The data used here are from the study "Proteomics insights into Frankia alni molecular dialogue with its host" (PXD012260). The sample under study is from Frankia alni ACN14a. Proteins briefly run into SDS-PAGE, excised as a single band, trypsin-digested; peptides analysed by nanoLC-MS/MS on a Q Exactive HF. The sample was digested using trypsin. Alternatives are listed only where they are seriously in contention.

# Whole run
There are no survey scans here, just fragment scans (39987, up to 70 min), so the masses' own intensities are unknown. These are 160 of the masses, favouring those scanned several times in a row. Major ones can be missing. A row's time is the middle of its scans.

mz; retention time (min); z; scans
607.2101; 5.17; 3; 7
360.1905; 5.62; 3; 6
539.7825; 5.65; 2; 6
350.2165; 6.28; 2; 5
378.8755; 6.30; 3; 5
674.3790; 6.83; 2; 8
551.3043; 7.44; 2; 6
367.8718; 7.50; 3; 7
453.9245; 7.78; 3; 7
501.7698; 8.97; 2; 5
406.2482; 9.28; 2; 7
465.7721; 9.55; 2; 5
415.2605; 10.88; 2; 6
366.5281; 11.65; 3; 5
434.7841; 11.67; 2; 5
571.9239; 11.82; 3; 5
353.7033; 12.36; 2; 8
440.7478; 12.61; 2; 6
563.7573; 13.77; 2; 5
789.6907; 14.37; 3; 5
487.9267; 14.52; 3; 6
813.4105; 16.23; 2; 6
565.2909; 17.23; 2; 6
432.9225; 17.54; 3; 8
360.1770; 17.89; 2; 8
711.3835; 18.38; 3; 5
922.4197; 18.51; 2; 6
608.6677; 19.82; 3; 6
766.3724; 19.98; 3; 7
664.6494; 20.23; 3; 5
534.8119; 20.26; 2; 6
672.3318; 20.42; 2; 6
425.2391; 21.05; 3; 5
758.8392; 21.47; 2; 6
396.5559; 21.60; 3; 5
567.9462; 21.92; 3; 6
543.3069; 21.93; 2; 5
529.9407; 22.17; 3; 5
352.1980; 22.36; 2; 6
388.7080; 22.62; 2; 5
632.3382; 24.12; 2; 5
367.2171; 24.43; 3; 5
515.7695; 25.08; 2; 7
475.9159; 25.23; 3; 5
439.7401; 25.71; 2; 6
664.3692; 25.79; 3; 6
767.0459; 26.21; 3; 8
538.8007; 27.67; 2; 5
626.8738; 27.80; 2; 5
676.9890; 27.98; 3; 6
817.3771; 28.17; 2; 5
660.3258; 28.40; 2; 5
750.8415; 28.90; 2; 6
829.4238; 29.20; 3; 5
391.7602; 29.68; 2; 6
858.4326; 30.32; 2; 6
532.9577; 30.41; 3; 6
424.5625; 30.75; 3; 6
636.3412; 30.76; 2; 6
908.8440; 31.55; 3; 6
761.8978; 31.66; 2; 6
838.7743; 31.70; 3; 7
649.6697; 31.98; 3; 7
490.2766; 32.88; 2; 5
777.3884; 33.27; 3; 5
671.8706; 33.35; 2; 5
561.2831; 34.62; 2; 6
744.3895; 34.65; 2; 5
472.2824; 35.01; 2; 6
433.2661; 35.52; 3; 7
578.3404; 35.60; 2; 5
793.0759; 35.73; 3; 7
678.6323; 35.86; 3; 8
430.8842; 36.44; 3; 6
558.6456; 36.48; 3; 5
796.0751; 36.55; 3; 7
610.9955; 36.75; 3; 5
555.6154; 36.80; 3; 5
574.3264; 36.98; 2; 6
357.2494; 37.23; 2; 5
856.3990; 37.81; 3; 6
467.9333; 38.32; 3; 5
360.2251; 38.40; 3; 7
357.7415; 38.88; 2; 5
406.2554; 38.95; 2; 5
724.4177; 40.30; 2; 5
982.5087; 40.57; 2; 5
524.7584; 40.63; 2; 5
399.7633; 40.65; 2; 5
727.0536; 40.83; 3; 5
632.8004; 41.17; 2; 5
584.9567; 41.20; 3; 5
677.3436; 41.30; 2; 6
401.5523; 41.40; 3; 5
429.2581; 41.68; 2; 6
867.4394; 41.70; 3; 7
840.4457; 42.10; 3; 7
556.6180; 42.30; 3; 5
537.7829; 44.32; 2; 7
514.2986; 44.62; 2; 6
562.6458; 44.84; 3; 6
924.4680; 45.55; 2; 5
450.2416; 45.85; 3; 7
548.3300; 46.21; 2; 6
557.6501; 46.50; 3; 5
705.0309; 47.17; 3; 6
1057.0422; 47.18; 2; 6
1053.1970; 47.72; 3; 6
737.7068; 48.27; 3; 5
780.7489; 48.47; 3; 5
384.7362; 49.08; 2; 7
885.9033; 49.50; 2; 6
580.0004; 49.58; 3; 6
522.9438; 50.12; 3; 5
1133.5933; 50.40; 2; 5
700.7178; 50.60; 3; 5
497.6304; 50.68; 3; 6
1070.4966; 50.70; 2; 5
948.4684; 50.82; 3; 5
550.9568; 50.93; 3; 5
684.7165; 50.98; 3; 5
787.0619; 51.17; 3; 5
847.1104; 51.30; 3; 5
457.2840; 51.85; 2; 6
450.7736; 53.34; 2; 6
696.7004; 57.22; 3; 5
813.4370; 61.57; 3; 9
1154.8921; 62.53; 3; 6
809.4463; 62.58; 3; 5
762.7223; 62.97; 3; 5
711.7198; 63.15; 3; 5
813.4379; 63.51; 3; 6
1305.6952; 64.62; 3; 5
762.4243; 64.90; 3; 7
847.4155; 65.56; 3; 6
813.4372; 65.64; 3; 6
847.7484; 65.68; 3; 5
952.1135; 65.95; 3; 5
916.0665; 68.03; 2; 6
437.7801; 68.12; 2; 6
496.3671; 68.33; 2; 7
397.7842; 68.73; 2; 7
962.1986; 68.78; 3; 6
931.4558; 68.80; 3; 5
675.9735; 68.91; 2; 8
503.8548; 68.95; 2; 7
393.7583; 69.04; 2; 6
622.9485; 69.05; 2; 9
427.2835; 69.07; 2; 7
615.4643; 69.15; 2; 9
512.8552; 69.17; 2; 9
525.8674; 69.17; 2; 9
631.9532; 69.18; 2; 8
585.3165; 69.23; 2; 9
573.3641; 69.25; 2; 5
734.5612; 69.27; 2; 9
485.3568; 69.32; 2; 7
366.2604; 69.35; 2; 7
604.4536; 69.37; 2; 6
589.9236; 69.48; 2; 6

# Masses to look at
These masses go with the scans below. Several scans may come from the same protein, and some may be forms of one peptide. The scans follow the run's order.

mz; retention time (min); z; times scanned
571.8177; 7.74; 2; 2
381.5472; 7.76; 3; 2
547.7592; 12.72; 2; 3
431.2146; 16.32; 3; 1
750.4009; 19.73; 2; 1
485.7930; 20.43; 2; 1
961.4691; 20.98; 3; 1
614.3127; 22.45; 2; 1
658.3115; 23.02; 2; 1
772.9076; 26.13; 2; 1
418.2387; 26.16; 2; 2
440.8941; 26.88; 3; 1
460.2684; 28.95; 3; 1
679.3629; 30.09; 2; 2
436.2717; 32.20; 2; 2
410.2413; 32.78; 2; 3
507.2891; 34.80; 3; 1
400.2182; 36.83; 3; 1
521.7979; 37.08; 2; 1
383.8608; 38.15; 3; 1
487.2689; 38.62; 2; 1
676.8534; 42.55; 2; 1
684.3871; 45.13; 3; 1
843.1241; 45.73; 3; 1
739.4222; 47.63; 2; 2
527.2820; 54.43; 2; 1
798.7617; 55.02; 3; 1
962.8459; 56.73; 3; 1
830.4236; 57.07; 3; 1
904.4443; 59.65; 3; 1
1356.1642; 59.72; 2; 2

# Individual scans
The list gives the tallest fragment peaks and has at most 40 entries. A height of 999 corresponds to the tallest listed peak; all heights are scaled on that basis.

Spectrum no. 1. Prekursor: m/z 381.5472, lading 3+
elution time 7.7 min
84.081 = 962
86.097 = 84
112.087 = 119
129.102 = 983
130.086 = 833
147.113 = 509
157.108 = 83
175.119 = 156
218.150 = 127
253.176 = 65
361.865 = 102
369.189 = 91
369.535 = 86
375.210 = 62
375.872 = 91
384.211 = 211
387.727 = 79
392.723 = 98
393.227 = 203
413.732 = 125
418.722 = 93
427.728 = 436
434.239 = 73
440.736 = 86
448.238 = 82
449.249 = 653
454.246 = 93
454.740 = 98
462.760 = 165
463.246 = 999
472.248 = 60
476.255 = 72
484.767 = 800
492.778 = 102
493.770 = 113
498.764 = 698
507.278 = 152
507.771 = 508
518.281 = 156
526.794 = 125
Fragment assignments:
84.08 → imm(K-NH3)
86.10 → imm(L/I)
112.09 → imm(R-NH3)
129.10 → y1-H2O
130.09 → y1-NH3
147.11 → y1
218.15 → y2
369.19 → b3
375.21 → b6-H2O^2
375.87 → prec-NH3^3
384.21 → b6^2
387.73 → y7^2
418.72 → b7-H2O^2
427.73 → b7^2
454.25 → b8-H2O^2
463.25 → b8^2
493.77 → y9^2
498.76 → b9^2
507.28 → b4-H2O
Suggested sequence: RPDRLESAAK - 0.99

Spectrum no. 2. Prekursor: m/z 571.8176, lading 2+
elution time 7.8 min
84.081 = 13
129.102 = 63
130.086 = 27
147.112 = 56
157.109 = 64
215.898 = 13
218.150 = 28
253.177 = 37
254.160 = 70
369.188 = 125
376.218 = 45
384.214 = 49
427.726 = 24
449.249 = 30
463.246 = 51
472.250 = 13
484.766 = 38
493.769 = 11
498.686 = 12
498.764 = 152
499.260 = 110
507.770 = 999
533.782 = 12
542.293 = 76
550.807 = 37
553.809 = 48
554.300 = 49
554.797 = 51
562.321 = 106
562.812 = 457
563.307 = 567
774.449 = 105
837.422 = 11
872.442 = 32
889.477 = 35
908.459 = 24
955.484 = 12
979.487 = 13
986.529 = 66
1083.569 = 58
Same neutral mass as scan 1, in a different charge state and at about the same time. The peaks in common include scan 1's b3, b6^2, b7^2, b8^2, b9^2, y1, y2 and y9^2.
Fragment assignments:
84.08 → imm(K-NH3)
129.10 → y1-H2O
130.09 → y1-NH3
147.11 → y1
218.15 → y2
254.16 → b2
369.19 → b3
376.22 → y4
384.21 → b6^2
427.73 → b7^2
463.25 → b8^2
484.77 → y9-H2O^2
493.77 → y9^2
498.76 → b9^2
562.81 → prec-H2O^2
563.31 → prec-NH3^2
774.45 → y7
837.42 → b7-NH3
872.44 → y8-NH3
889.48 → y8
908.46 → b8-NH3
979.49 → b9-NH3
986.53 → y9
Suggested sequence: RPDRLESAAK - 0.99

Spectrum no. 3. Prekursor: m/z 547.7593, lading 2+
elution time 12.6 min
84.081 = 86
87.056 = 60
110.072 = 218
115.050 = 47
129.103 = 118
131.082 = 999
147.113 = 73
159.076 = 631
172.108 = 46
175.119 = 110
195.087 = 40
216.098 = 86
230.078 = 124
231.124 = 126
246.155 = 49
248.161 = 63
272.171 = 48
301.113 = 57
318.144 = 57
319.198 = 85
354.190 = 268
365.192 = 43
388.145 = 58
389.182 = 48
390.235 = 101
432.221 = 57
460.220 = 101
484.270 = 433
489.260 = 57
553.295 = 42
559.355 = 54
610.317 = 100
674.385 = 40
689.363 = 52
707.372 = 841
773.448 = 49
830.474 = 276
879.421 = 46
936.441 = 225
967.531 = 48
Fragment assignments:
84.08 → imm(K-NH3)
87.06 → int(GG-CO)
115.05 → int(GG)
129.10 → y1-H2O
131.08 → a2
147.11 → y1
159.08 → b2
216.10 → b3
230.08 → int(GGD)
248.16 → y2
301.11 → int(AGGD)
318.14 → int(PGY)
319.20 → y3
354.19 → y7^2
388.15 → b5
389.18 → int(PGYA)
390.24 → y4
460.22 → int(PGYAA)
553.30 → y5
610.32 → y6
689.36 → y7-H2O
707.37 → y7
879.42 → y9
936.44 → y10
Suggested sequence: SAGGDPGYAATK - 0.99
Likely co-fragmented peptide: KHGVDTAIVR/2 at m/z 548.32, with y1 175.12, y5 559.36, y6 674.39, y7 773.45, y8 830.47, y9 967.53

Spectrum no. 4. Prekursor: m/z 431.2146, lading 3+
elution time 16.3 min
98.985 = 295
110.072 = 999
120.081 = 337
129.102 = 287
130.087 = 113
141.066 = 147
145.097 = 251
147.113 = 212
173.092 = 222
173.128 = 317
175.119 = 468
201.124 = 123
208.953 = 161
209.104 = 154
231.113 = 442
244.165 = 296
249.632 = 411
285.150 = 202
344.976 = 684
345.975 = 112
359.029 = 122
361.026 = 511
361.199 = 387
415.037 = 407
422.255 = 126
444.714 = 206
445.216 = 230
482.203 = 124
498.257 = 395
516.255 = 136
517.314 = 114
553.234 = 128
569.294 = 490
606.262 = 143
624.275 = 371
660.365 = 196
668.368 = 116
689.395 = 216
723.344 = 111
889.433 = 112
Fragment assignments:
110.07 → imm(H)
145.10 → int(TA-CO)
173.09 → int(TA)
175.12 → y1
209.10 → int(AH)
249.63 → y3^2
285.15 → y4^2
361.20 → y2
482.20 → b5
498.26 → y3
553.23 → b6
569.29 → y4
606.26 → b7-H2O
624.28 → b7
668.37 → y5
723.34 → b8
Suggested sequence: AGDHTAAVAHWR - 0.99

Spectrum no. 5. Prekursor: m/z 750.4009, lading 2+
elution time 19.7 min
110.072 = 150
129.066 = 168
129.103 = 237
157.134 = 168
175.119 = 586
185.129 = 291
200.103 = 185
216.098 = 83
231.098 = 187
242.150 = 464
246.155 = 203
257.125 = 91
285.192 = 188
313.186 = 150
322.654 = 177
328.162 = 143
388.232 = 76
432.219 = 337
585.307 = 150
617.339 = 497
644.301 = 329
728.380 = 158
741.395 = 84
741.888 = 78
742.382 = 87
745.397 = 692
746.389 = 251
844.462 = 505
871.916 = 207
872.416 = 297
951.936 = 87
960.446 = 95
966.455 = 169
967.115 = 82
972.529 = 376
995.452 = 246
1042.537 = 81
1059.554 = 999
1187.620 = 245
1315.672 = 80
Fragment assignments:
129.07 → int(AG)
157.13 → a2
175.12 → y1
185.13 → b2
200.10 → int(AQ)
216.10 → int(QS)
242.15 → b3
257.13 → int(GAQ)
285.19 → a4
313.19 → b4
328.16 → int(AGAQ)
388.23 → y3
585.31 → y10-H2O^2
617.34 → y5
728.38 → y6-NH3
741.40 → prec-H2O^2
741.89 → prec-NH3^2
745.40 → y6
844.46 → y7
972.53 → y8
1042.54 → y9-NH3
1059.55 → y9
1187.62 → y10
1315.67 → y12
Suggested sequence: LAGAQSQVQTQNVR - 0.99

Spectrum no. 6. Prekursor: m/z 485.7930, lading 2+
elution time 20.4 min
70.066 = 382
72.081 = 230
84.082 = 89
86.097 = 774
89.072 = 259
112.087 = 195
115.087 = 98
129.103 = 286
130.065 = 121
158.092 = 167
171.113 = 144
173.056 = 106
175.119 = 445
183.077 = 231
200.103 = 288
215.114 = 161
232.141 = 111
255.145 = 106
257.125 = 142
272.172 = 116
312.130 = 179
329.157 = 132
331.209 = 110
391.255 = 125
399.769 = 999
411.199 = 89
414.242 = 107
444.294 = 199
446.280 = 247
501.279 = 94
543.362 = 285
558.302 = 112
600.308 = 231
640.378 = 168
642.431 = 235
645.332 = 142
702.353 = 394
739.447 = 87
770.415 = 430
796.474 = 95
Fragment assignments:
72.08 → imm(V)
86.10 → imm(L/I)
112.09 → imm(R-NH3)
158.09 → y1-NH3
173.06 → b2
175.12 → y1
215.11 → y2-NH3
232.14 → y2
255.15 → b5-H2O^2
312.13 → b3-NH3
329.16 → b3
331.21 → y3
391.26 → y7-NH3^2
399.77 → y7^2
411.20 → b4-NH3
444.29 → y4
543.36 → y5
640.38 → b6
642.43 → y6
739.45 → b7
796.47 → b8
Suggested sequence: GDRVVIVGR - 0.99
Likely co-fragmented peptide: GVIGSGPTAGR/2 at m/z 486.27, with y5 501.28, y6 558.30, y7 645.33, y8 702.35

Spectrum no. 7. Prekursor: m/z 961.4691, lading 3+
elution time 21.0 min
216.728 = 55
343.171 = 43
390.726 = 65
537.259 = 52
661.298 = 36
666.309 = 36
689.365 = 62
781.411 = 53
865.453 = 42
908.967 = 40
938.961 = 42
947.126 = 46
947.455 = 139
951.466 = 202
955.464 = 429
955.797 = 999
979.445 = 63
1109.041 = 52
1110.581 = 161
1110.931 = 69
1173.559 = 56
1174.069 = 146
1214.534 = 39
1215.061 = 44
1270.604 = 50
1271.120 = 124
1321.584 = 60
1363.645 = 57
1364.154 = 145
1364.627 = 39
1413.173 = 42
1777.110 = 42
Fragment assignments:
343.17 → b3
390.73 → b7^2
537.26 → y5
661.30 → y13^2
666.31 → y6
689.37 → b14^2
781.41 → b16^2
865.45 → b18^2
908.97 → b19^2
955.46 → prec-H2O^3
955.80 → prec-NH3^3
979.45 → y9
1109.04 → b23^2
1173.56 → b24^2
1174.07 → b24^2 isotope
1270.60 → y26^2
1321.58 → y13
1363.65 → y28^2
1364.15 → y28^2 isotope
Suggested sequence: RGELPARPAPSASSPSPASSPSEESSTSR - 0.90

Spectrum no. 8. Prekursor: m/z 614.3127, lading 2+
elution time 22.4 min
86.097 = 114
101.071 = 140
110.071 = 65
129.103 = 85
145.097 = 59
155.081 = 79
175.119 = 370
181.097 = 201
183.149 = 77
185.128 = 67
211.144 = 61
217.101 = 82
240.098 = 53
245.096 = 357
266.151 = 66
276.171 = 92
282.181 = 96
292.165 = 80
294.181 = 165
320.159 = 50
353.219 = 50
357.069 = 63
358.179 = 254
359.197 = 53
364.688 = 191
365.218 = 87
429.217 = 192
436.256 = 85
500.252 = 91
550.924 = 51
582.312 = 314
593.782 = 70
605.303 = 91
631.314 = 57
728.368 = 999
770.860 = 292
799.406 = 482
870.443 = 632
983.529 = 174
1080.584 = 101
Fragment assignments:
86.10 → imm(L/I)
101.07 → imm(Q)
175.12 → y1
181.10 → b2-CH4SO
183.15 → int(PL-CO)
185.13 → int(LA)
211.14 → int(PL)
217.10 → a2
245.10 → b2
282.18 → int(PLA)
294.18 → b3-CH4SO
353.22 → int(PLAA)
358.18 → b3
364.69 → y7^2
365.22 → b4-CH4SO
429.22 → b4
436.26 → b5-CH4SO
500.25 → b5
582.31 → prec-CH4SO^2
605.30 → prec-H2O^2
631.31 → y6
728.37 → y7
799.41 → y8
870.44 → y9
983.53 → y10
1080.58 → y11
Suggested sequence: M(+15.99)PLAAPAAQADR - 0.99

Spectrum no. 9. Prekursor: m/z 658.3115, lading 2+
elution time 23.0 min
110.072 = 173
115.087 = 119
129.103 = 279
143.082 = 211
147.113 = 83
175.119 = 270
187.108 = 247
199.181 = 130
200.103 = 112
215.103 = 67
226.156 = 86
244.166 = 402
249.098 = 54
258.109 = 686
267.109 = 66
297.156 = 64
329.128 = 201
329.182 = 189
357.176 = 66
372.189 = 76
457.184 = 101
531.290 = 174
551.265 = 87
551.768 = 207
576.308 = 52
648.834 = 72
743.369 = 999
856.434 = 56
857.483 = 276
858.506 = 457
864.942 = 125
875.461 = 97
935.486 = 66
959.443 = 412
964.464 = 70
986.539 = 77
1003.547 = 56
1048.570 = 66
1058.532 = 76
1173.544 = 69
Fragment assignments:
115.09 → a2
143.08 → b2
175.12 → y1
187.11 → int(DV-CO)
215.10 → int(DV)
258.11 → b3
329.18 → a4
357.18 → b4
372.19 → y6^2
531.29 → y4
743.37 → y6
959.44 → y8
1173.54 → y10
Suggested sequence: AADVTDPDQVER - 0.99

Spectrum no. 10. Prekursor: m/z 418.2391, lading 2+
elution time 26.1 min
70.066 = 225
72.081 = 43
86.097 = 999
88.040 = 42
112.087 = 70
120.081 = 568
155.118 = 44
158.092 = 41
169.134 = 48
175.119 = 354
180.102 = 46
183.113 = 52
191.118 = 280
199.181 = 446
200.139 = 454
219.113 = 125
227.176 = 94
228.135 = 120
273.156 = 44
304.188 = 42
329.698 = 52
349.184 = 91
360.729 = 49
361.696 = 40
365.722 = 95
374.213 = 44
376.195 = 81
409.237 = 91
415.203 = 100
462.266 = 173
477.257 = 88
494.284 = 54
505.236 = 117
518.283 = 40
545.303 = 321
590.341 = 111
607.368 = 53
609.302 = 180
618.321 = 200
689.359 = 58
Fragment assignments:
86.10 → imm(L/I)
112.09 → imm(R-NH3)
158.09 → y1-NH3
175.12 → y1
199.18 → a2
227.18 → b2
329.70 → y6-CH4SO^2
349.18 → y3
361.70 → y6^2
374.21 → b3
409.24 → prec-H2O^2
462.27 → y4
545.30 → y5-CH4SO
609.30 → y5
Suggested sequence: IIM(+15.99)ISSR - 0.99
Likely co-fragmented peptide: FALENSR/2 at m/z 418.72, with b2 219.11, y3 376.20, y4 505.24, y5 618.32, y6 689.36

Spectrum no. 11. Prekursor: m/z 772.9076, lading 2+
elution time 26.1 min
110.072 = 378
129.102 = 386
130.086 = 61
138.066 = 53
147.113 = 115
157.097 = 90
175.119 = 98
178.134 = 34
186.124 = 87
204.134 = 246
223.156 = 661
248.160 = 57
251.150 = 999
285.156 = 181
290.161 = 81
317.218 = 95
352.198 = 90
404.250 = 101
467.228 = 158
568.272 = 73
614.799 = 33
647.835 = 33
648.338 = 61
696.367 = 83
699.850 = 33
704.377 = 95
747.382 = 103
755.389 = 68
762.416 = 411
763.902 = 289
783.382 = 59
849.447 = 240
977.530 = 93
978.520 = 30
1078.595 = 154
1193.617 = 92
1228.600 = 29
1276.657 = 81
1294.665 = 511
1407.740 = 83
Fragment assignments:
110.07 → imm(H)
129.10 → y1-H2O
130.09 → y1-NH3
147.11 → y1
186.12 → y2-H2O
204.13 → y2
223.16 → a2
251.15 → b2
317.22 → y3
352.20 → b3
404.25 → y4
467.23 → b4
568.27 → b5
614.80 → b12^2
647.84 → y13^2
648.34 → y7-NH3
696.37 → b6
699.85 → b14^2
704.38 → y14^2
762.42 → y8
763.90 → prec-H2O^2
849.45 → y9
1078.60 → y11
1193.62 → y12
1228.60 → b12
1276.66 → y13-H2O
1294.67 → y13
1407.74 → y14
Suggested sequence: HLTDTKSPGGFSLGK - 0.99

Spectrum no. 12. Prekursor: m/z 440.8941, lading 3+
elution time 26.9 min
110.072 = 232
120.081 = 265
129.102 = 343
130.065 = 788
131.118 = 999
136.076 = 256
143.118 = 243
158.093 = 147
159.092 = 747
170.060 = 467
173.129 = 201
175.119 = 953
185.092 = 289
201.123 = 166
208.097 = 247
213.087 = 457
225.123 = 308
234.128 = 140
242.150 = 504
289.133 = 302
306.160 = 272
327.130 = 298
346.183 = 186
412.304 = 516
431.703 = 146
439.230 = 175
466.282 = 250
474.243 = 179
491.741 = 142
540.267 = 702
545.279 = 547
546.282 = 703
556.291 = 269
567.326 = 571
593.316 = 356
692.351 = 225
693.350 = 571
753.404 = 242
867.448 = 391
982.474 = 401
Fragment assignments:
136.08 → imm(Y)
158.09 → y1-NH3
159.09 → imm(W)
175.12 → y1
225.12 → b2-NH3
242.15 → b2
327.13 → int(PDN)
466.28 → y3
491.74 → y7^2
540.27 → y8^2
567.33 → y4
753.40 → y5
867.45 → y6
982.47 → y7
Suggested sequence: LQPDNWTYKR - 0.99

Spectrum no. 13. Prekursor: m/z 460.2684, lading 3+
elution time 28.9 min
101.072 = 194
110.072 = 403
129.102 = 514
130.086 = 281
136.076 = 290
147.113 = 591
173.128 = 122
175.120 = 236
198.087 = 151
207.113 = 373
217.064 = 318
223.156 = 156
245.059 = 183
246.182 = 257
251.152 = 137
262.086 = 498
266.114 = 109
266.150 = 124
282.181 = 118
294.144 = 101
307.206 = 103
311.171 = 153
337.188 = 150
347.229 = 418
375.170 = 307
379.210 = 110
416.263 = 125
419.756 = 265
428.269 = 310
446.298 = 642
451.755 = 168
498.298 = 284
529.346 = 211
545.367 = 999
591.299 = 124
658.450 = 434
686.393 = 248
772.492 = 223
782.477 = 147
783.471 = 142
Fragment assignments:
101.07 → imm(Q)
110.07 → imm(H)
175.12 → y1
223.16 → a2
251.15 → b2
379.21 → b4
416.26 → y3
529.35 → y4
Suggested sequence: HLGAINDKLQLR isolated at M+1 - 0.45 or HLGAIN(+0.98)DKLQLR - 0.20 or another sequence or form - 0.35
Deamidation and a 13C precursor both add about 1 Da.

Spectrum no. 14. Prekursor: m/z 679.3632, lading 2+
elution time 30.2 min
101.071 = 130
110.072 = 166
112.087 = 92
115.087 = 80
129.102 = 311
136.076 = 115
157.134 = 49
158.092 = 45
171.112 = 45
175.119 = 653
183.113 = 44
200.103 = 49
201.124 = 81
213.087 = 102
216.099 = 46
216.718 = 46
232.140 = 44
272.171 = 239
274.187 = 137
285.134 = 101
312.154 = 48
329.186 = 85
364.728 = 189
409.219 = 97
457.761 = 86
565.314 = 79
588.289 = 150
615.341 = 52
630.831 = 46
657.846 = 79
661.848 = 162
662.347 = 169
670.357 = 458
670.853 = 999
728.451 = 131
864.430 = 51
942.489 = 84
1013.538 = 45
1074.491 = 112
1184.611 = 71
Fragment assignments: -
Suggested sequence: unassigned

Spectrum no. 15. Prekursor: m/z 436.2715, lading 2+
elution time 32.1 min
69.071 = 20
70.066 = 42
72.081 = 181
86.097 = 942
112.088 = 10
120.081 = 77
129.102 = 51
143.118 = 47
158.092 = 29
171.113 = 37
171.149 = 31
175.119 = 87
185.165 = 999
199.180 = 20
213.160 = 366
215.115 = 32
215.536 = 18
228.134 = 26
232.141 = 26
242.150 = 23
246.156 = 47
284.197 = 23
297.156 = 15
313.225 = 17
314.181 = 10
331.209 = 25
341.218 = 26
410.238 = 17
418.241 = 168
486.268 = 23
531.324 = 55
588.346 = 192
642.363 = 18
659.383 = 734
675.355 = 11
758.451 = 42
Fragment assignments:
72.08 → imm(V)
86.10 → imm(L/I)
112.09 → imm(R-NH3)
143.12 → int(VA-CO)
158.09 → y1-NH3
171.11 → int(VA)
175.12 → y1
185.17 → a2
213.16 → b2
215.12 → y2-NH3
228.13 → int(VAG)
232.14 → y2
242.15 → int(AGI)
284.20 → b3
313.23 → a4
314.18 → y3-NH3
331.21 → y3
341.22 → b4
418.24 → y4
531.32 → y5
588.35 → y6
642.36 → y7-NH3
659.38 → y7
758.45 → y8
Suggested sequence: IVAGISVGR - 0.99

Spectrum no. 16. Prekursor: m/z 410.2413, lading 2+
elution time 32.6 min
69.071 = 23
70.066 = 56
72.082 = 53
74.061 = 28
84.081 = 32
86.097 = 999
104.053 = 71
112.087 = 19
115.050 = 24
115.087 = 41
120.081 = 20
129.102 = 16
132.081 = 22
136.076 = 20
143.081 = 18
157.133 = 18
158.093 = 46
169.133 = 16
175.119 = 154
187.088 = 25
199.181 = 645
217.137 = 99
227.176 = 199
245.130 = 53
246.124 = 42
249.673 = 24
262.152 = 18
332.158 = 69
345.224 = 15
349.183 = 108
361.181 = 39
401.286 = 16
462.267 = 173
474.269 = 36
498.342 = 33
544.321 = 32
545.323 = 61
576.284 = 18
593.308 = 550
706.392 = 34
Against scan 10, this peptide measures about 16.00 Da lighter. Recurring here: that scan's b2, y1, y3 and y4. Moved by the same mass: scan 10's y5 to 593.31.
Fragment assignments:
86.10 → imm(L/I)
104.05 → imm(M)
112.09 → imm(R-NH3)
158.09 → y1-NH3
175.12 → y1
199.18 → a2
217.14 → int(IM-CO)
227.18 → b2
245.13 → int(IM)
262.15 → y2
332.16 → y3-NH3
349.18 → y3
462.27 → y4
576.28 → y5-NH3
593.31 → y5
706.39 → y6
Suggested sequence: IIMISSR - 0.99

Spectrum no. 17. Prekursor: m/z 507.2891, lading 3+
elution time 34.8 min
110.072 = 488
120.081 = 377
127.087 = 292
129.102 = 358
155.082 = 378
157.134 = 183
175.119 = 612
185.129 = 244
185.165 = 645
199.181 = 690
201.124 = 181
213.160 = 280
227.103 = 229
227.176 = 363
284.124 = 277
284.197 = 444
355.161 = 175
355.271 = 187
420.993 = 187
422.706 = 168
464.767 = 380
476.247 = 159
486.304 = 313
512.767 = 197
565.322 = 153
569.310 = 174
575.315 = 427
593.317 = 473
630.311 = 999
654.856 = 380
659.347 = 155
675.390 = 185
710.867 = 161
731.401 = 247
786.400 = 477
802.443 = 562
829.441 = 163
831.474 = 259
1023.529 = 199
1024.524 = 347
Fragment assignments: -
Suggested sequence: unassigned

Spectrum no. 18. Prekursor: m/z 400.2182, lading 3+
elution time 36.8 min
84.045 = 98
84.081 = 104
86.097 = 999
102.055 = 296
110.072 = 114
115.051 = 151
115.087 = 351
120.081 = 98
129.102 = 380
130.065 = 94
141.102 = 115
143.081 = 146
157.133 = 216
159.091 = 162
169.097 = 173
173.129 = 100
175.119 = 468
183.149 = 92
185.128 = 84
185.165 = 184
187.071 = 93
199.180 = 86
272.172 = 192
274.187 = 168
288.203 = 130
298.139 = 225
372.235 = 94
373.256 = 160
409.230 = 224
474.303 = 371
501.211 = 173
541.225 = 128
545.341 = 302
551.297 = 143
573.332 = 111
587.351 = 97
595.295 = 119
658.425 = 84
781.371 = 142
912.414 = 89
Fragment assignments:
84.05 → imm(E-H2O)
86.10 → imm(L/I)
102.06 → imm(E)
115.05 → b2
175.12 → y1
274.19 → y2
298.14 → int(EPA)
373.26 → y3
474.30 → y4
541.23 → b6
545.34 → y5
658.43 → y6
Suggested sequence: GGEPAEIATVVR - 0.99

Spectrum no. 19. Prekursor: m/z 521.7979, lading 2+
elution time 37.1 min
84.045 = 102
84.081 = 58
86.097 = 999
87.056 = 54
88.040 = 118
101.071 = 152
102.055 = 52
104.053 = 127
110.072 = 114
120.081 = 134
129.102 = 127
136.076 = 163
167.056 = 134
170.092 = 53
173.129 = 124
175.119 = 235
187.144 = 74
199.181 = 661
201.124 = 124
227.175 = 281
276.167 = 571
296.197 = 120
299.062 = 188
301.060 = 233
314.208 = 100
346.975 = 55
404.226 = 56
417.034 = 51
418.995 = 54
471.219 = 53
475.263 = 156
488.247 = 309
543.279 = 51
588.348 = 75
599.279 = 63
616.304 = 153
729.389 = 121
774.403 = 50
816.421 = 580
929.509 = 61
Fragment assignments:
84.05 → imm(Q-NH3)
86.10 → imm(L/I)
88.04 → imm(D)
101.07 → imm(Q)
173.13 → int(LS-CO)
175.12 → y1
199.18 → a2
201.12 → int(LS)
227.18 → b2
276.17 → y2
296.20 → b3-H2O
314.21 → b3
471.22 → y4-NH3
488.25 → y4
599.28 → y5-NH3
616.30 → y5
729.39 → y6
816.42 → y7
929.51 → y8
Suggested sequence: LLSLQPDTR - 0.99

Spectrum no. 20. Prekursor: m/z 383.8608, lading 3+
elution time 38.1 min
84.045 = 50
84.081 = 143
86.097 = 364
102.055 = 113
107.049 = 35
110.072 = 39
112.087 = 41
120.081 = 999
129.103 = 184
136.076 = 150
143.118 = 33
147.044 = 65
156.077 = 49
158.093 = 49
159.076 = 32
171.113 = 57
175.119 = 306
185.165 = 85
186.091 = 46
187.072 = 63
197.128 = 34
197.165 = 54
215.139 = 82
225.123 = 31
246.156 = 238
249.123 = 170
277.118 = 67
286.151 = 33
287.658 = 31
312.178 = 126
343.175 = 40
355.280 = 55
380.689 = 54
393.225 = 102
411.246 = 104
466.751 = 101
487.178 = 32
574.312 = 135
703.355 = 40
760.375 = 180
Fragment assignments:
84.05 → imm(E-H2O)
86.10 → imm(L/I)
102.06 → imm(E)
110.07 → imm(H)
112.09 → imm(R-NH3)
120.08 → imm(F)
136.08 → imm(Y)
143.12 → int(LG-CO)
158.09 → y1-NH3
159.08 → int(GE-CO)
171.11 → int(LG)
175.12 → y1
187.07 → int(GE)
249.12 → a2
277.12 → b2
287.66 → y4^2
312.18 → y2
343.18 → y5-H2O^2
380.69 → y6^2
411.25 → y3
574.31 → y4
703.36 → y5
760.38 → y6
Suggested sequence: FELGEYVHR - 0.99

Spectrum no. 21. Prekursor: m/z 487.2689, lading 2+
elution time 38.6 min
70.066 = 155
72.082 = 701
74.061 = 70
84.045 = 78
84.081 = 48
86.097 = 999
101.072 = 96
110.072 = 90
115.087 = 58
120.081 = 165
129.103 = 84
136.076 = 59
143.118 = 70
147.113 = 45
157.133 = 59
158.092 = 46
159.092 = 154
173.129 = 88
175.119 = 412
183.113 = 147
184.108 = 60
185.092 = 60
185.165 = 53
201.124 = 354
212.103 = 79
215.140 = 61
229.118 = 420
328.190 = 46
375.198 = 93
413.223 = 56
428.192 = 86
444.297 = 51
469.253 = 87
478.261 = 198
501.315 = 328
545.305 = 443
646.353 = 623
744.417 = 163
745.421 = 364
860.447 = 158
Fragment assignments:
72.08 → imm(V)
74.06 → imm(T)
84.05 → imm(E-H2O)
86.10 → imm(L/I)
158.09 → y1-NH3
175.12 → y1
201.12 → a2
229.12 → b2
328.19 → b3
375.20 → y3
478.26 → prec-H2O^2
545.31 → y5
646.35 → y6
745.42 → y7
860.45 → y8
Suggested sequence: LDVTGLAER - 0.99

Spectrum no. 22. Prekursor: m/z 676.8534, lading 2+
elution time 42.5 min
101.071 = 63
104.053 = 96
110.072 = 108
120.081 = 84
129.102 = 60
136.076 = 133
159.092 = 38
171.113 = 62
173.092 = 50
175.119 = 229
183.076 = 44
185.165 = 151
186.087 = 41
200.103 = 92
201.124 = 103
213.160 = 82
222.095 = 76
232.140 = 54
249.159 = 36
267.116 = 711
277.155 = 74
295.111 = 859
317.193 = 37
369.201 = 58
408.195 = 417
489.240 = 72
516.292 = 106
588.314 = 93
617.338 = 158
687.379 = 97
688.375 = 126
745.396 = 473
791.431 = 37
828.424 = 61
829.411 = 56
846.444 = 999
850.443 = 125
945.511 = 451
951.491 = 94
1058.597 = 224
Fragment assignments:
104.05 → imm(M)
136.08 → imm(Y)
171.11 → int(IG)
173.09 → int(AT)
175.12 → y1
185.17 → int(LV-CO)
201.12 → int(VT)
213.16 → int(LV)
232.14 → y2
249.16 → int(YL-CO)
267.12 → a2
277.16 → int(YL)
295.11 → b2
408.20 → b3
516.29 → y5
617.34 → y6
688.38 → y7
745.40 → y8
829.41 → y9-NH3
846.44 → y9
945.51 → y10
1058.60 → y11
Suggested sequence: MYLVTGATGNIGR - 0.99

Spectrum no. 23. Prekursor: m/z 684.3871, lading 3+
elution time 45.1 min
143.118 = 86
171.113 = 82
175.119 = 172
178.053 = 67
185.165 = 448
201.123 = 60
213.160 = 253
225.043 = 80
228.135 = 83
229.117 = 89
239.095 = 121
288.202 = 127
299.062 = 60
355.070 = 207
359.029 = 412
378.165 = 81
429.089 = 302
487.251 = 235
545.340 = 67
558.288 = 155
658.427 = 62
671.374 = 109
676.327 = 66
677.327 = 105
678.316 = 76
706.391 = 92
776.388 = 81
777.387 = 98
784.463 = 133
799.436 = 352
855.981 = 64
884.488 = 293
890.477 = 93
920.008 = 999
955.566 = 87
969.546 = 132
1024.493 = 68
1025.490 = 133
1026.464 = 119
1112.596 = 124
Against scan 18, this peptide measures about 852.51 Da heavier. Recurring here: that scan's y1, y5 and y6.
Fragment assignments:
143.12 → int(VA-CO)
171.11 → int(VA)
175.12 → y1
185.17 → a2
201.12 → int(IS)
213.16 → b2
228.14 → int(VAG)
545.34 → y5
658.43 → y6
706.39 → y14^2
799.44 → y16^2
855.98 → y17^2
884.49 → y18^2
920.01 → y19^2
955.57 → y9
969.55 → y20^2
Suggested sequence: IVAGISVGRGGEPAEIATVVR - 0.90
Likely co-fragmented peptide: AALGDGVLLAPDQK/2 at m/z 684.38, with y4 487.25, y5 558.29, y6 671.37, y7 784.46, y11 1112.60

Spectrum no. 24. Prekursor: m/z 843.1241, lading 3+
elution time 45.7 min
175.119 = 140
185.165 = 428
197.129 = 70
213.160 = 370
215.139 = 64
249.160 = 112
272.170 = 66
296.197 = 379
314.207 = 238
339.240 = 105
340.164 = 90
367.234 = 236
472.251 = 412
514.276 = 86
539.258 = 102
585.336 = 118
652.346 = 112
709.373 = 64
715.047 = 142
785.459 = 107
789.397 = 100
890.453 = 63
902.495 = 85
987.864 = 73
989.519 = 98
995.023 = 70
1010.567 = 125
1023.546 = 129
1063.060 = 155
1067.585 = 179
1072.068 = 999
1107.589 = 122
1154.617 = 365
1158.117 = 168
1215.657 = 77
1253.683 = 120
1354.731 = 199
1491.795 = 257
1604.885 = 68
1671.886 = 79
Fragment assignments:
175.12 → y1
185.17 → a2
197.13 → int(LT-H2O)
213.16 → b2
215.14 → int(LT)
296.20 → b3-H2O
314.21 → b3
340.16 → int(PGGQ)
367.23 → b4-H2O
472.25 → y4
585.34 → y5
785.46 → y7
902.50 → y18^2
995.02 → y20^2
1010.57 → y9
1023.55 → y21^2
1063.06 → y22-H2O^2
1067.59 → y10
1072.07 → y22^2
1107.59 → y23^2
1154.62 → y11
1158.12 → y24^2
1253.68 → y12
1354.73 → y13
1491.80 → y14
1604.89 → y15
Suggested sequence: VLTAPGGQAGAIHTVSGPQSLLPAER - 0.99

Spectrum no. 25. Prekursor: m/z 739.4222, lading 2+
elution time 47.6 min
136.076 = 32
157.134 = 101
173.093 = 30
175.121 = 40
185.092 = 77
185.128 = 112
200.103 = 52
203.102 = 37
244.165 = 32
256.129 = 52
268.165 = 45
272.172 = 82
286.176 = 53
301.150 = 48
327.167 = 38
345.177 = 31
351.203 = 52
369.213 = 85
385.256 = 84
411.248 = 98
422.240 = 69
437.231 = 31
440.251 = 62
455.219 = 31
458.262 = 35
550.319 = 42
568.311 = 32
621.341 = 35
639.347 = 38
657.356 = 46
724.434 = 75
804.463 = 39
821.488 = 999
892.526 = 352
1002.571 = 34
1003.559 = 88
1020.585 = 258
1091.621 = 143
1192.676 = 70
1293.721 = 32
Fragment assignments:
157.13 → a2
173.09 → int(TA)
175.12 → y1
185.09 → int(TT-H2O)
185.13 → b2
200.10 → int(AQ)
203.10 → int(TT)
268.17 → b3-H2O
272.17 → y2
286.18 → b3
301.15 → int(TAQ)
369.21 → b4-H2O
385.26 → y3
411.25 → y7^2
440.25 → b5-H2O
458.26 → b5
568.31 → b6-H2O
639.35 → b7-H2O
657.36 → b7
724.43 → y6
804.46 → y7-NH3
821.49 → y7
892.53 → y8
1002.57 → y9-H2O
1003.56 → y9-NH3
1020.59 → y9
1091.62 → y10
1192.68 → y11
1293.72 → y12
Suggested sequence: ALTTAQAPPLELPR - 0.99

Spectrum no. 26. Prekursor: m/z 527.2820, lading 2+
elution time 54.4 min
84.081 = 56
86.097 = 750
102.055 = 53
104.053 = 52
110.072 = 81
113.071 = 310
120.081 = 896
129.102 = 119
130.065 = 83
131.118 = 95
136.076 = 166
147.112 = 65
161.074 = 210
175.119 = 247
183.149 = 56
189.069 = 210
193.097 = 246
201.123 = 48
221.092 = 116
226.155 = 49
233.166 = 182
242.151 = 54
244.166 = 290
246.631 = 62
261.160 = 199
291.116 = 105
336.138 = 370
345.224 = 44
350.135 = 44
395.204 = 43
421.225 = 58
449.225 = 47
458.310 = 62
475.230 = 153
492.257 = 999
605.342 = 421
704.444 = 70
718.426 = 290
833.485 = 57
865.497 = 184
Fragment assignments:
86.10 → imm(L/I)
104.05 → imm(M)
120.08 → imm(F)
136.08 → imm(Y)
161.07 → a2
175.12 → y1
189.07 → b2
233.17 → int(FL-CO)
246.63 → y4^2
261.16 → int(FL)
336.14 → b3
395.20 → y3
421.23 → a4
449.23 → b4
475.23 → y4-NH3
492.26 → y4
605.34 → y5
718.43 → y6
865.50 → y7
Suggested sequence: GMFLLPGYR - 0.99
Likely co-fragmented peptide: GYEVFGLIR/2 at m/z 527.29, with b2 221.09, b3 350.14, y4 458.31, y6 704.44, y7 833.49

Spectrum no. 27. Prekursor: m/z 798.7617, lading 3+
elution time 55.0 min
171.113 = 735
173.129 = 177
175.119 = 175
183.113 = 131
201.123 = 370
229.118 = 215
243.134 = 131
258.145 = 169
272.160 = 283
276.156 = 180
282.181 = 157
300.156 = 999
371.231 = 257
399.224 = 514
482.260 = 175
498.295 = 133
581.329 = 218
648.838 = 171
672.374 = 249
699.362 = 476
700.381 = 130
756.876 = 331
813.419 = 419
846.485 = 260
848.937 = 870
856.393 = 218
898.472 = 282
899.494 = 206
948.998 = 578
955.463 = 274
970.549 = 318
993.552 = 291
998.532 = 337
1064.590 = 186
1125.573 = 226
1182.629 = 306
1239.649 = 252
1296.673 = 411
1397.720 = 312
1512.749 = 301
Fragment assignments:
171.11 → b2
173.13 → int(VT-CO)
183.11 → int(VT-H2O)
201.12 → int(VT)
229.12 → int(EV)
243.13 → int(LE)
258.15 → y2-H2O
272.16 → a3
276.16 → y2
300.16 → b3
371.23 → y3-H2O
399.22 → b4
498.30 → b5
581.33 → b6-H2O
648.84 → y12^2
672.37 → y5
699.36 → y13^2
756.88 → y14^2
813.42 → y15^2
848.94 → y16^2
898.47 → y17^2
949.00 → y18^2
970.55 → y8
998.53 → y19^2
1182.63 → y10
1239.65 → y11
1296.67 → y12
1397.72 → y13
1512.75 → y14
Suggested sequence: GLEVVTVALDTGGPDAARPWIEK - 0.99

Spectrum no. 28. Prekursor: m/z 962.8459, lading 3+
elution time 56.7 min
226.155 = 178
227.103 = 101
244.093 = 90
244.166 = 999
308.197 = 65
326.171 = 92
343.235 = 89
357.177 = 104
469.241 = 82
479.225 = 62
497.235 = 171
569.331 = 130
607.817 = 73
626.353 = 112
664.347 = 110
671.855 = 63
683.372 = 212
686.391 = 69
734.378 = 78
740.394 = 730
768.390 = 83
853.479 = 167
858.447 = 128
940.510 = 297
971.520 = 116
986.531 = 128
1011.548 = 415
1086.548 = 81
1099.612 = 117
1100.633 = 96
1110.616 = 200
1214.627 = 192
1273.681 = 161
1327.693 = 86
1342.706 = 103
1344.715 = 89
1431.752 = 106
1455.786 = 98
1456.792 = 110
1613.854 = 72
Fragment assignments:
226.16 → b2
227.10 → int(PE)
244.09 → int(DQ)
244.17 → y2
308.20 → int(PPI)
326.17 → int(PEV)
343.24 → y3
357.18 → int(QID)
569.33 → y5
626.35 → y6
664.35 → y14-NH3^2
671.86 → b12^2
683.37 → y7
686.39 → b6
740.39 → y8
853.48 → y9
940.51 → y10
986.53 → b9
1011.55 → y11
1099.61 → b10
1110.62 → y12
1273.68 → y13
1327.69 → y14-NH3
1342.71 → b12
1344.72 → y14
1431.75 → y15
1455.79 → b13
1456.79 → b13 isotope
1613.85 → b15
Suggested sequence: KPPIYSATQIDQLSAYVASLGGGPEVPK - 0.99

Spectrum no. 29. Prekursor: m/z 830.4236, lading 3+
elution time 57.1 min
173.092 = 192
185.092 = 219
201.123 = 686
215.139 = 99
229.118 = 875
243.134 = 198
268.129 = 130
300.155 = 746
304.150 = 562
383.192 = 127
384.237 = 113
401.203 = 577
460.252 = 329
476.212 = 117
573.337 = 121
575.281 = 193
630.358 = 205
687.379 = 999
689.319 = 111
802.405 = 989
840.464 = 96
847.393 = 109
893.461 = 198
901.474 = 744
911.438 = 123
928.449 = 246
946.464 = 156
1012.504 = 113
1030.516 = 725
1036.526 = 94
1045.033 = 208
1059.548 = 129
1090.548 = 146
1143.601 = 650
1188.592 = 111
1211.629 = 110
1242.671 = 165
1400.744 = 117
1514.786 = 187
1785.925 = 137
Fragment assignments:
173.09 → int(AT)
185.09 → int(PS)
201.12 → a2
215.14 → int(IE-CO)
229.12 → b2
243.13 → int(IE)
300.16 → b3
304.15 → y3
383.19 → b4-H2O
384.24 → int(GGLR)
401.20 → b4
460.25 → y4
476.21 → int(PGSSF)
573.34 → y5
575.28 → int(PGSSFV)
630.36 → y6
687.38 → y7
802.41 → y8
901.47 → y9
1012.50 → y10-H2O
1030.52 → y10
1036.53 → y21-NH3^2
1045.03 → y21^2
1143.60 → y11
1242.67 → y12
1400.74 → y14
1514.79 → y15
Suggested sequence: DLATPGSSFVNGTVIEVDGGLRPST - 0.99

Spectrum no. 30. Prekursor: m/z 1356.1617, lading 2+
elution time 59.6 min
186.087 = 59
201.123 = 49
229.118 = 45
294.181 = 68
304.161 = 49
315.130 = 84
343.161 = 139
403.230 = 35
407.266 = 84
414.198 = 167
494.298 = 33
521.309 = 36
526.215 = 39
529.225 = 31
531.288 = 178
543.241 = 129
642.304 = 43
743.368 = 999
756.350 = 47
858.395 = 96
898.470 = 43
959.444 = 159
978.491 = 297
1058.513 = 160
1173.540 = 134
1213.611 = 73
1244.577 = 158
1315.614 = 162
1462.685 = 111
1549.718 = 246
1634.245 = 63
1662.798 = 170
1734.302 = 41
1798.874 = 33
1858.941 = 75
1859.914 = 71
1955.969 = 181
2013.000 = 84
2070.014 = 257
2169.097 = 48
Against scan 9, this peptide measures about 1395.70 Da heavier. The peaks in common include scan 9's y4, y6, y8 and y10.
Fragment assignments:
186.09 → int(NA)
201.12 → a2
229.12 → b2
294.18 → int(PPV)
304.16 → y2
315.13 → int(NAE)
343.16 → b3
403.23 → y3
407.27 → int(PPVL)
414.20 → b4
494.30 → int(PPVLS)
526.22 → b5-NH3
531.29 → y4
543.24 → b5
642.30 → b6
743.37 → y6
756.35 → b8
858.40 → y7
959.44 → y8
978.49 → y18^2
1058.51 → y9
1173.54 → y10
1244.58 → y11
1315.61 → y12
1462.69 → y13
1549.72 → y14
1662.80 → y15
1955.97 → y18
2013.00 → y19
2070.01 → y20
2169.10 → y21
Suggested sequence: DINAEVGGPPVLSFAADVTDPDQVER - 0.99

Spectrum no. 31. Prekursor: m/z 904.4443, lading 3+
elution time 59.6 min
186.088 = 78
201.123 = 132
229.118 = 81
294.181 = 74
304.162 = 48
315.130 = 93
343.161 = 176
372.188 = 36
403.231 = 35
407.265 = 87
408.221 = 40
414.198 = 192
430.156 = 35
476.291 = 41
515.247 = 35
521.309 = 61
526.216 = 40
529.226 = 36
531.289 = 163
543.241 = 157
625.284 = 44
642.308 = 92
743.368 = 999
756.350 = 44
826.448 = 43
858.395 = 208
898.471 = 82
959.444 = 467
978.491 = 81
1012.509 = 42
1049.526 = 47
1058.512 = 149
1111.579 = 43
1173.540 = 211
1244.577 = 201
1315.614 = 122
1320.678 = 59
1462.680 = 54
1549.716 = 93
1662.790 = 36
The same neutral mass as scan 30, at another charge and at about the same time. The peaks in common include that scan's y9, y10, y11, y12, y13, y14, y15 and y18^2.
Fragment assignments:
186.09 → int(NA)
201.12 → a2
229.12 → b2
294.18 → int(PPV)
304.16 → y2
315.13 → int(NAE)
343.16 → b3
372.19 → y6^2
403.23 → y3
407.27 → int(PPVL)
414.20 → b4
515.25 → a5
526.22 → b5-NH3
531.29 → y4
543.24 → b5
625.28 → b6-NH3
642.31 → b6
743.37 → y6
756.35 → b8
858.40 → y7
959.44 → y8
978.49 → y18^2
1049.53 → b11
1058.51 → y9
1173.54 → y10
1244.58 → y11
1315.61 → y12
1462.68 → y13
1549.72 → y14
1662.79 → y15
Suggested sequence: DINAEVGGPPVLSFAADVTDPDQVER - 0.99

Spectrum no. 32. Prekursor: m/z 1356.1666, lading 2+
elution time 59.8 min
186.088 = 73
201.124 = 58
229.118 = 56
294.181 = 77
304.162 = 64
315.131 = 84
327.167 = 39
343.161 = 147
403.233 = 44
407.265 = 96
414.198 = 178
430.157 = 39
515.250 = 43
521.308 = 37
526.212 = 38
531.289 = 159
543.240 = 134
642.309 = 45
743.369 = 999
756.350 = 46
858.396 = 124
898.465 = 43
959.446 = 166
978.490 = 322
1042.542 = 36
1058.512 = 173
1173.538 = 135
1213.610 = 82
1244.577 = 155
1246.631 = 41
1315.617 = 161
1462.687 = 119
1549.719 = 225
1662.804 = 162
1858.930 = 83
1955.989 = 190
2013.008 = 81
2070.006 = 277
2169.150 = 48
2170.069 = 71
The same neutral mass as scan 31, in a different charge state and at about the same time. Shared peaks include scan 31's y9, y10, y11, y12, y13, y14, y15 and y18^2.
Fragment assignments:
186.09 → int(NA)
201.12 → a2
229.12 → b2
294.18 → int(PPV)
304.16 → y2
315.13 → int(NAE)
343.16 → b3
403.23 → y3
407.27 → int(PPVL)
414.20 → b4
515.25 → a5
526.21 → b5-NH3
531.29 → y4
543.24 → b5
642.31 → b6
743.37 → y6
756.35 → b8
858.40 → y7
959.45 → y8
978.49 → y18^2
1058.51 → y9
1173.54 → y10
1244.58 → y11
1315.62 → y12
1462.69 → y13
1549.72 → y14
1662.80 → y15
1858.93 → y17
1955.99 → y18
2013.01 → y19
2070.01 → y20
Suggested sequence: DINAEVGGPPVLSFAADVTDPDQVER - 0.99

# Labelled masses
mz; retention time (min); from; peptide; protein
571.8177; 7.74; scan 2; RPDRLESAAK; 3-oxacyl-ACP reductase (Q0RSB4)
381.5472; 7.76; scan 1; RPDRLESAAK; 3-oxacyl-ACP reductase (Q0RSB4)
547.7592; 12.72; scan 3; SAGGDPGYAATK; 3-oxacyl-ACP reductase (Q0RSB4)
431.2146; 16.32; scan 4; AGDHTAAVAHWR; Thioredoxin domain-containing protein (Q0REI5)
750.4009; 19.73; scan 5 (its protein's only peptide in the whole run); LAGAQSQVQTQNVR; histidine kinase (Q0RTD9) (rests on one peptide)
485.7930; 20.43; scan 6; GDRVVIVGR; 3-oxacyl-ACP reductase (Q0RSB4)
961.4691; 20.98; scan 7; RGELPARPAPSASSPSPASSPSEESSTSR; NmrA-like domain-containing protein (Q0REF7)
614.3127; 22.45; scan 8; M(+15.99)PLAAPAAQADR; qcrC
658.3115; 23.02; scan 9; AADVTDPDQVER; 3-oxacyl-ACP reductase (Q0RSB4)
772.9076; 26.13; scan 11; HLTDTKSPGGFSLGK; qcrC
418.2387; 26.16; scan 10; IIM(+15.99)ISSR; 3-oxacyl-ACP reductase (Q0RSB4)
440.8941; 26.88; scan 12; LQPDNWTYKR; Thioredoxin domain-containing protein (Q0REI5)
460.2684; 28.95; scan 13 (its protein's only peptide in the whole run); HLGAINDKLQLR isolated at M+1 (only a guess); Two-component system response regulator (Q0RLH4), if the peptide is right (rests on one peptide)
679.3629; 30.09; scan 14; no label; -
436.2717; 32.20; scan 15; IVAGISVGR; 3-oxacyl-ACP reductase (Q0RSB4)
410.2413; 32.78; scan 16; IIMISSR; 3-oxacyl-ACP reductase (Q0RSB4)
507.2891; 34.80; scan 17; no label; -
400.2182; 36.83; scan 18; GGEPAEIATVVR; 3-oxacyl-ACP reductase (Q0RSB4)
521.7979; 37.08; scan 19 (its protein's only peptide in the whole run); LLSLQPDTR; Two-component system response regulator (Q0RLH4) (rests on one peptide)
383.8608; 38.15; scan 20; FELGEYVHR; Thioredoxin domain-containing protein (Q0REI5)
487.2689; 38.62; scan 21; LDVTGLAER; Thioredoxin domain-containing protein (Q0REI5)
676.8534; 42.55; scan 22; MYLVTGATGNIGR; NmrA-like domain-containing protein (Q0REF7)
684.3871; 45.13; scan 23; IVAGISVGRGGEPAEIATVVR; 3-oxacyl-ACP reductase (Q0RSB4)
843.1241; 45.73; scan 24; VLTAPGGQAGAIHTVSGPQSLLPAER; NmrA-like domain-containing protein (Q0REF7)
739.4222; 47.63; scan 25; ALTTAQAPPLELPR; Thioredoxin domain-containing protein (Q0REI5)
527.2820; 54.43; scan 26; GMFLLPGYR; NmrA-like domain-containing protein (Q0REF7)
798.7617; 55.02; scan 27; GLEVVTVALDTGGPDAARPWIEK; Thioredoxin domain-containing protein (Q0REI5)
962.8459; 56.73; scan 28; KPPIYSATQIDQLSAYVASLGGGPEVPK; qcrC
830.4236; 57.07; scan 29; DLATPGSSFVNGTVIEVDGGLRPST; 3-oxacyl-ACP reductase (Q0RSB4)
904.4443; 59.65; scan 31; DINAEVGGPPVLSFAADVTDPDQVER; 3-oxacyl-ACP reductase (Q0RSB4)
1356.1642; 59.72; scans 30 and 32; DINAEVGGPPVLSFAADVTDPDQVER; 3-oxacyl-ACP reductase (Q0RSB4)

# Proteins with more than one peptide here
- Scans 1, 2, 3, 6, 9, 10, 15, 16, 18, 23, 29, 30, 31 and 32: 10 peptides of 3-oxacyl-ACP reductase (FRAAL0883, Q0RSB4). These scans cover residues 20-64, 130-136, 140-151 and 198-243 of its 243 residues.
- Scans 4, 12, 20, 21, 25 and 27: 6 peptides of Thioredoxin domain-containing protein (FRAAL5492, Q0REI5). These scans cover residues 39-47, 73-86, 131-153, 277-297 and 302-311 of its 350 residues.
- Scans 7, 22, 24 and 26: 4 peptides of NmrA-like domain-containing protein (FRAAL5520, Q0REF7). These scans cover residues 1-13, 32-60, 85-93 and 194-219 of its 306 residues.
- Scans 8, 11 and 28: 3 peptides of Cytochrome bc1 complex cytochrome c subunit (qcrC, Q0RFJ2). These scans cover residues 138-177 and 262-276 of its 307 residues.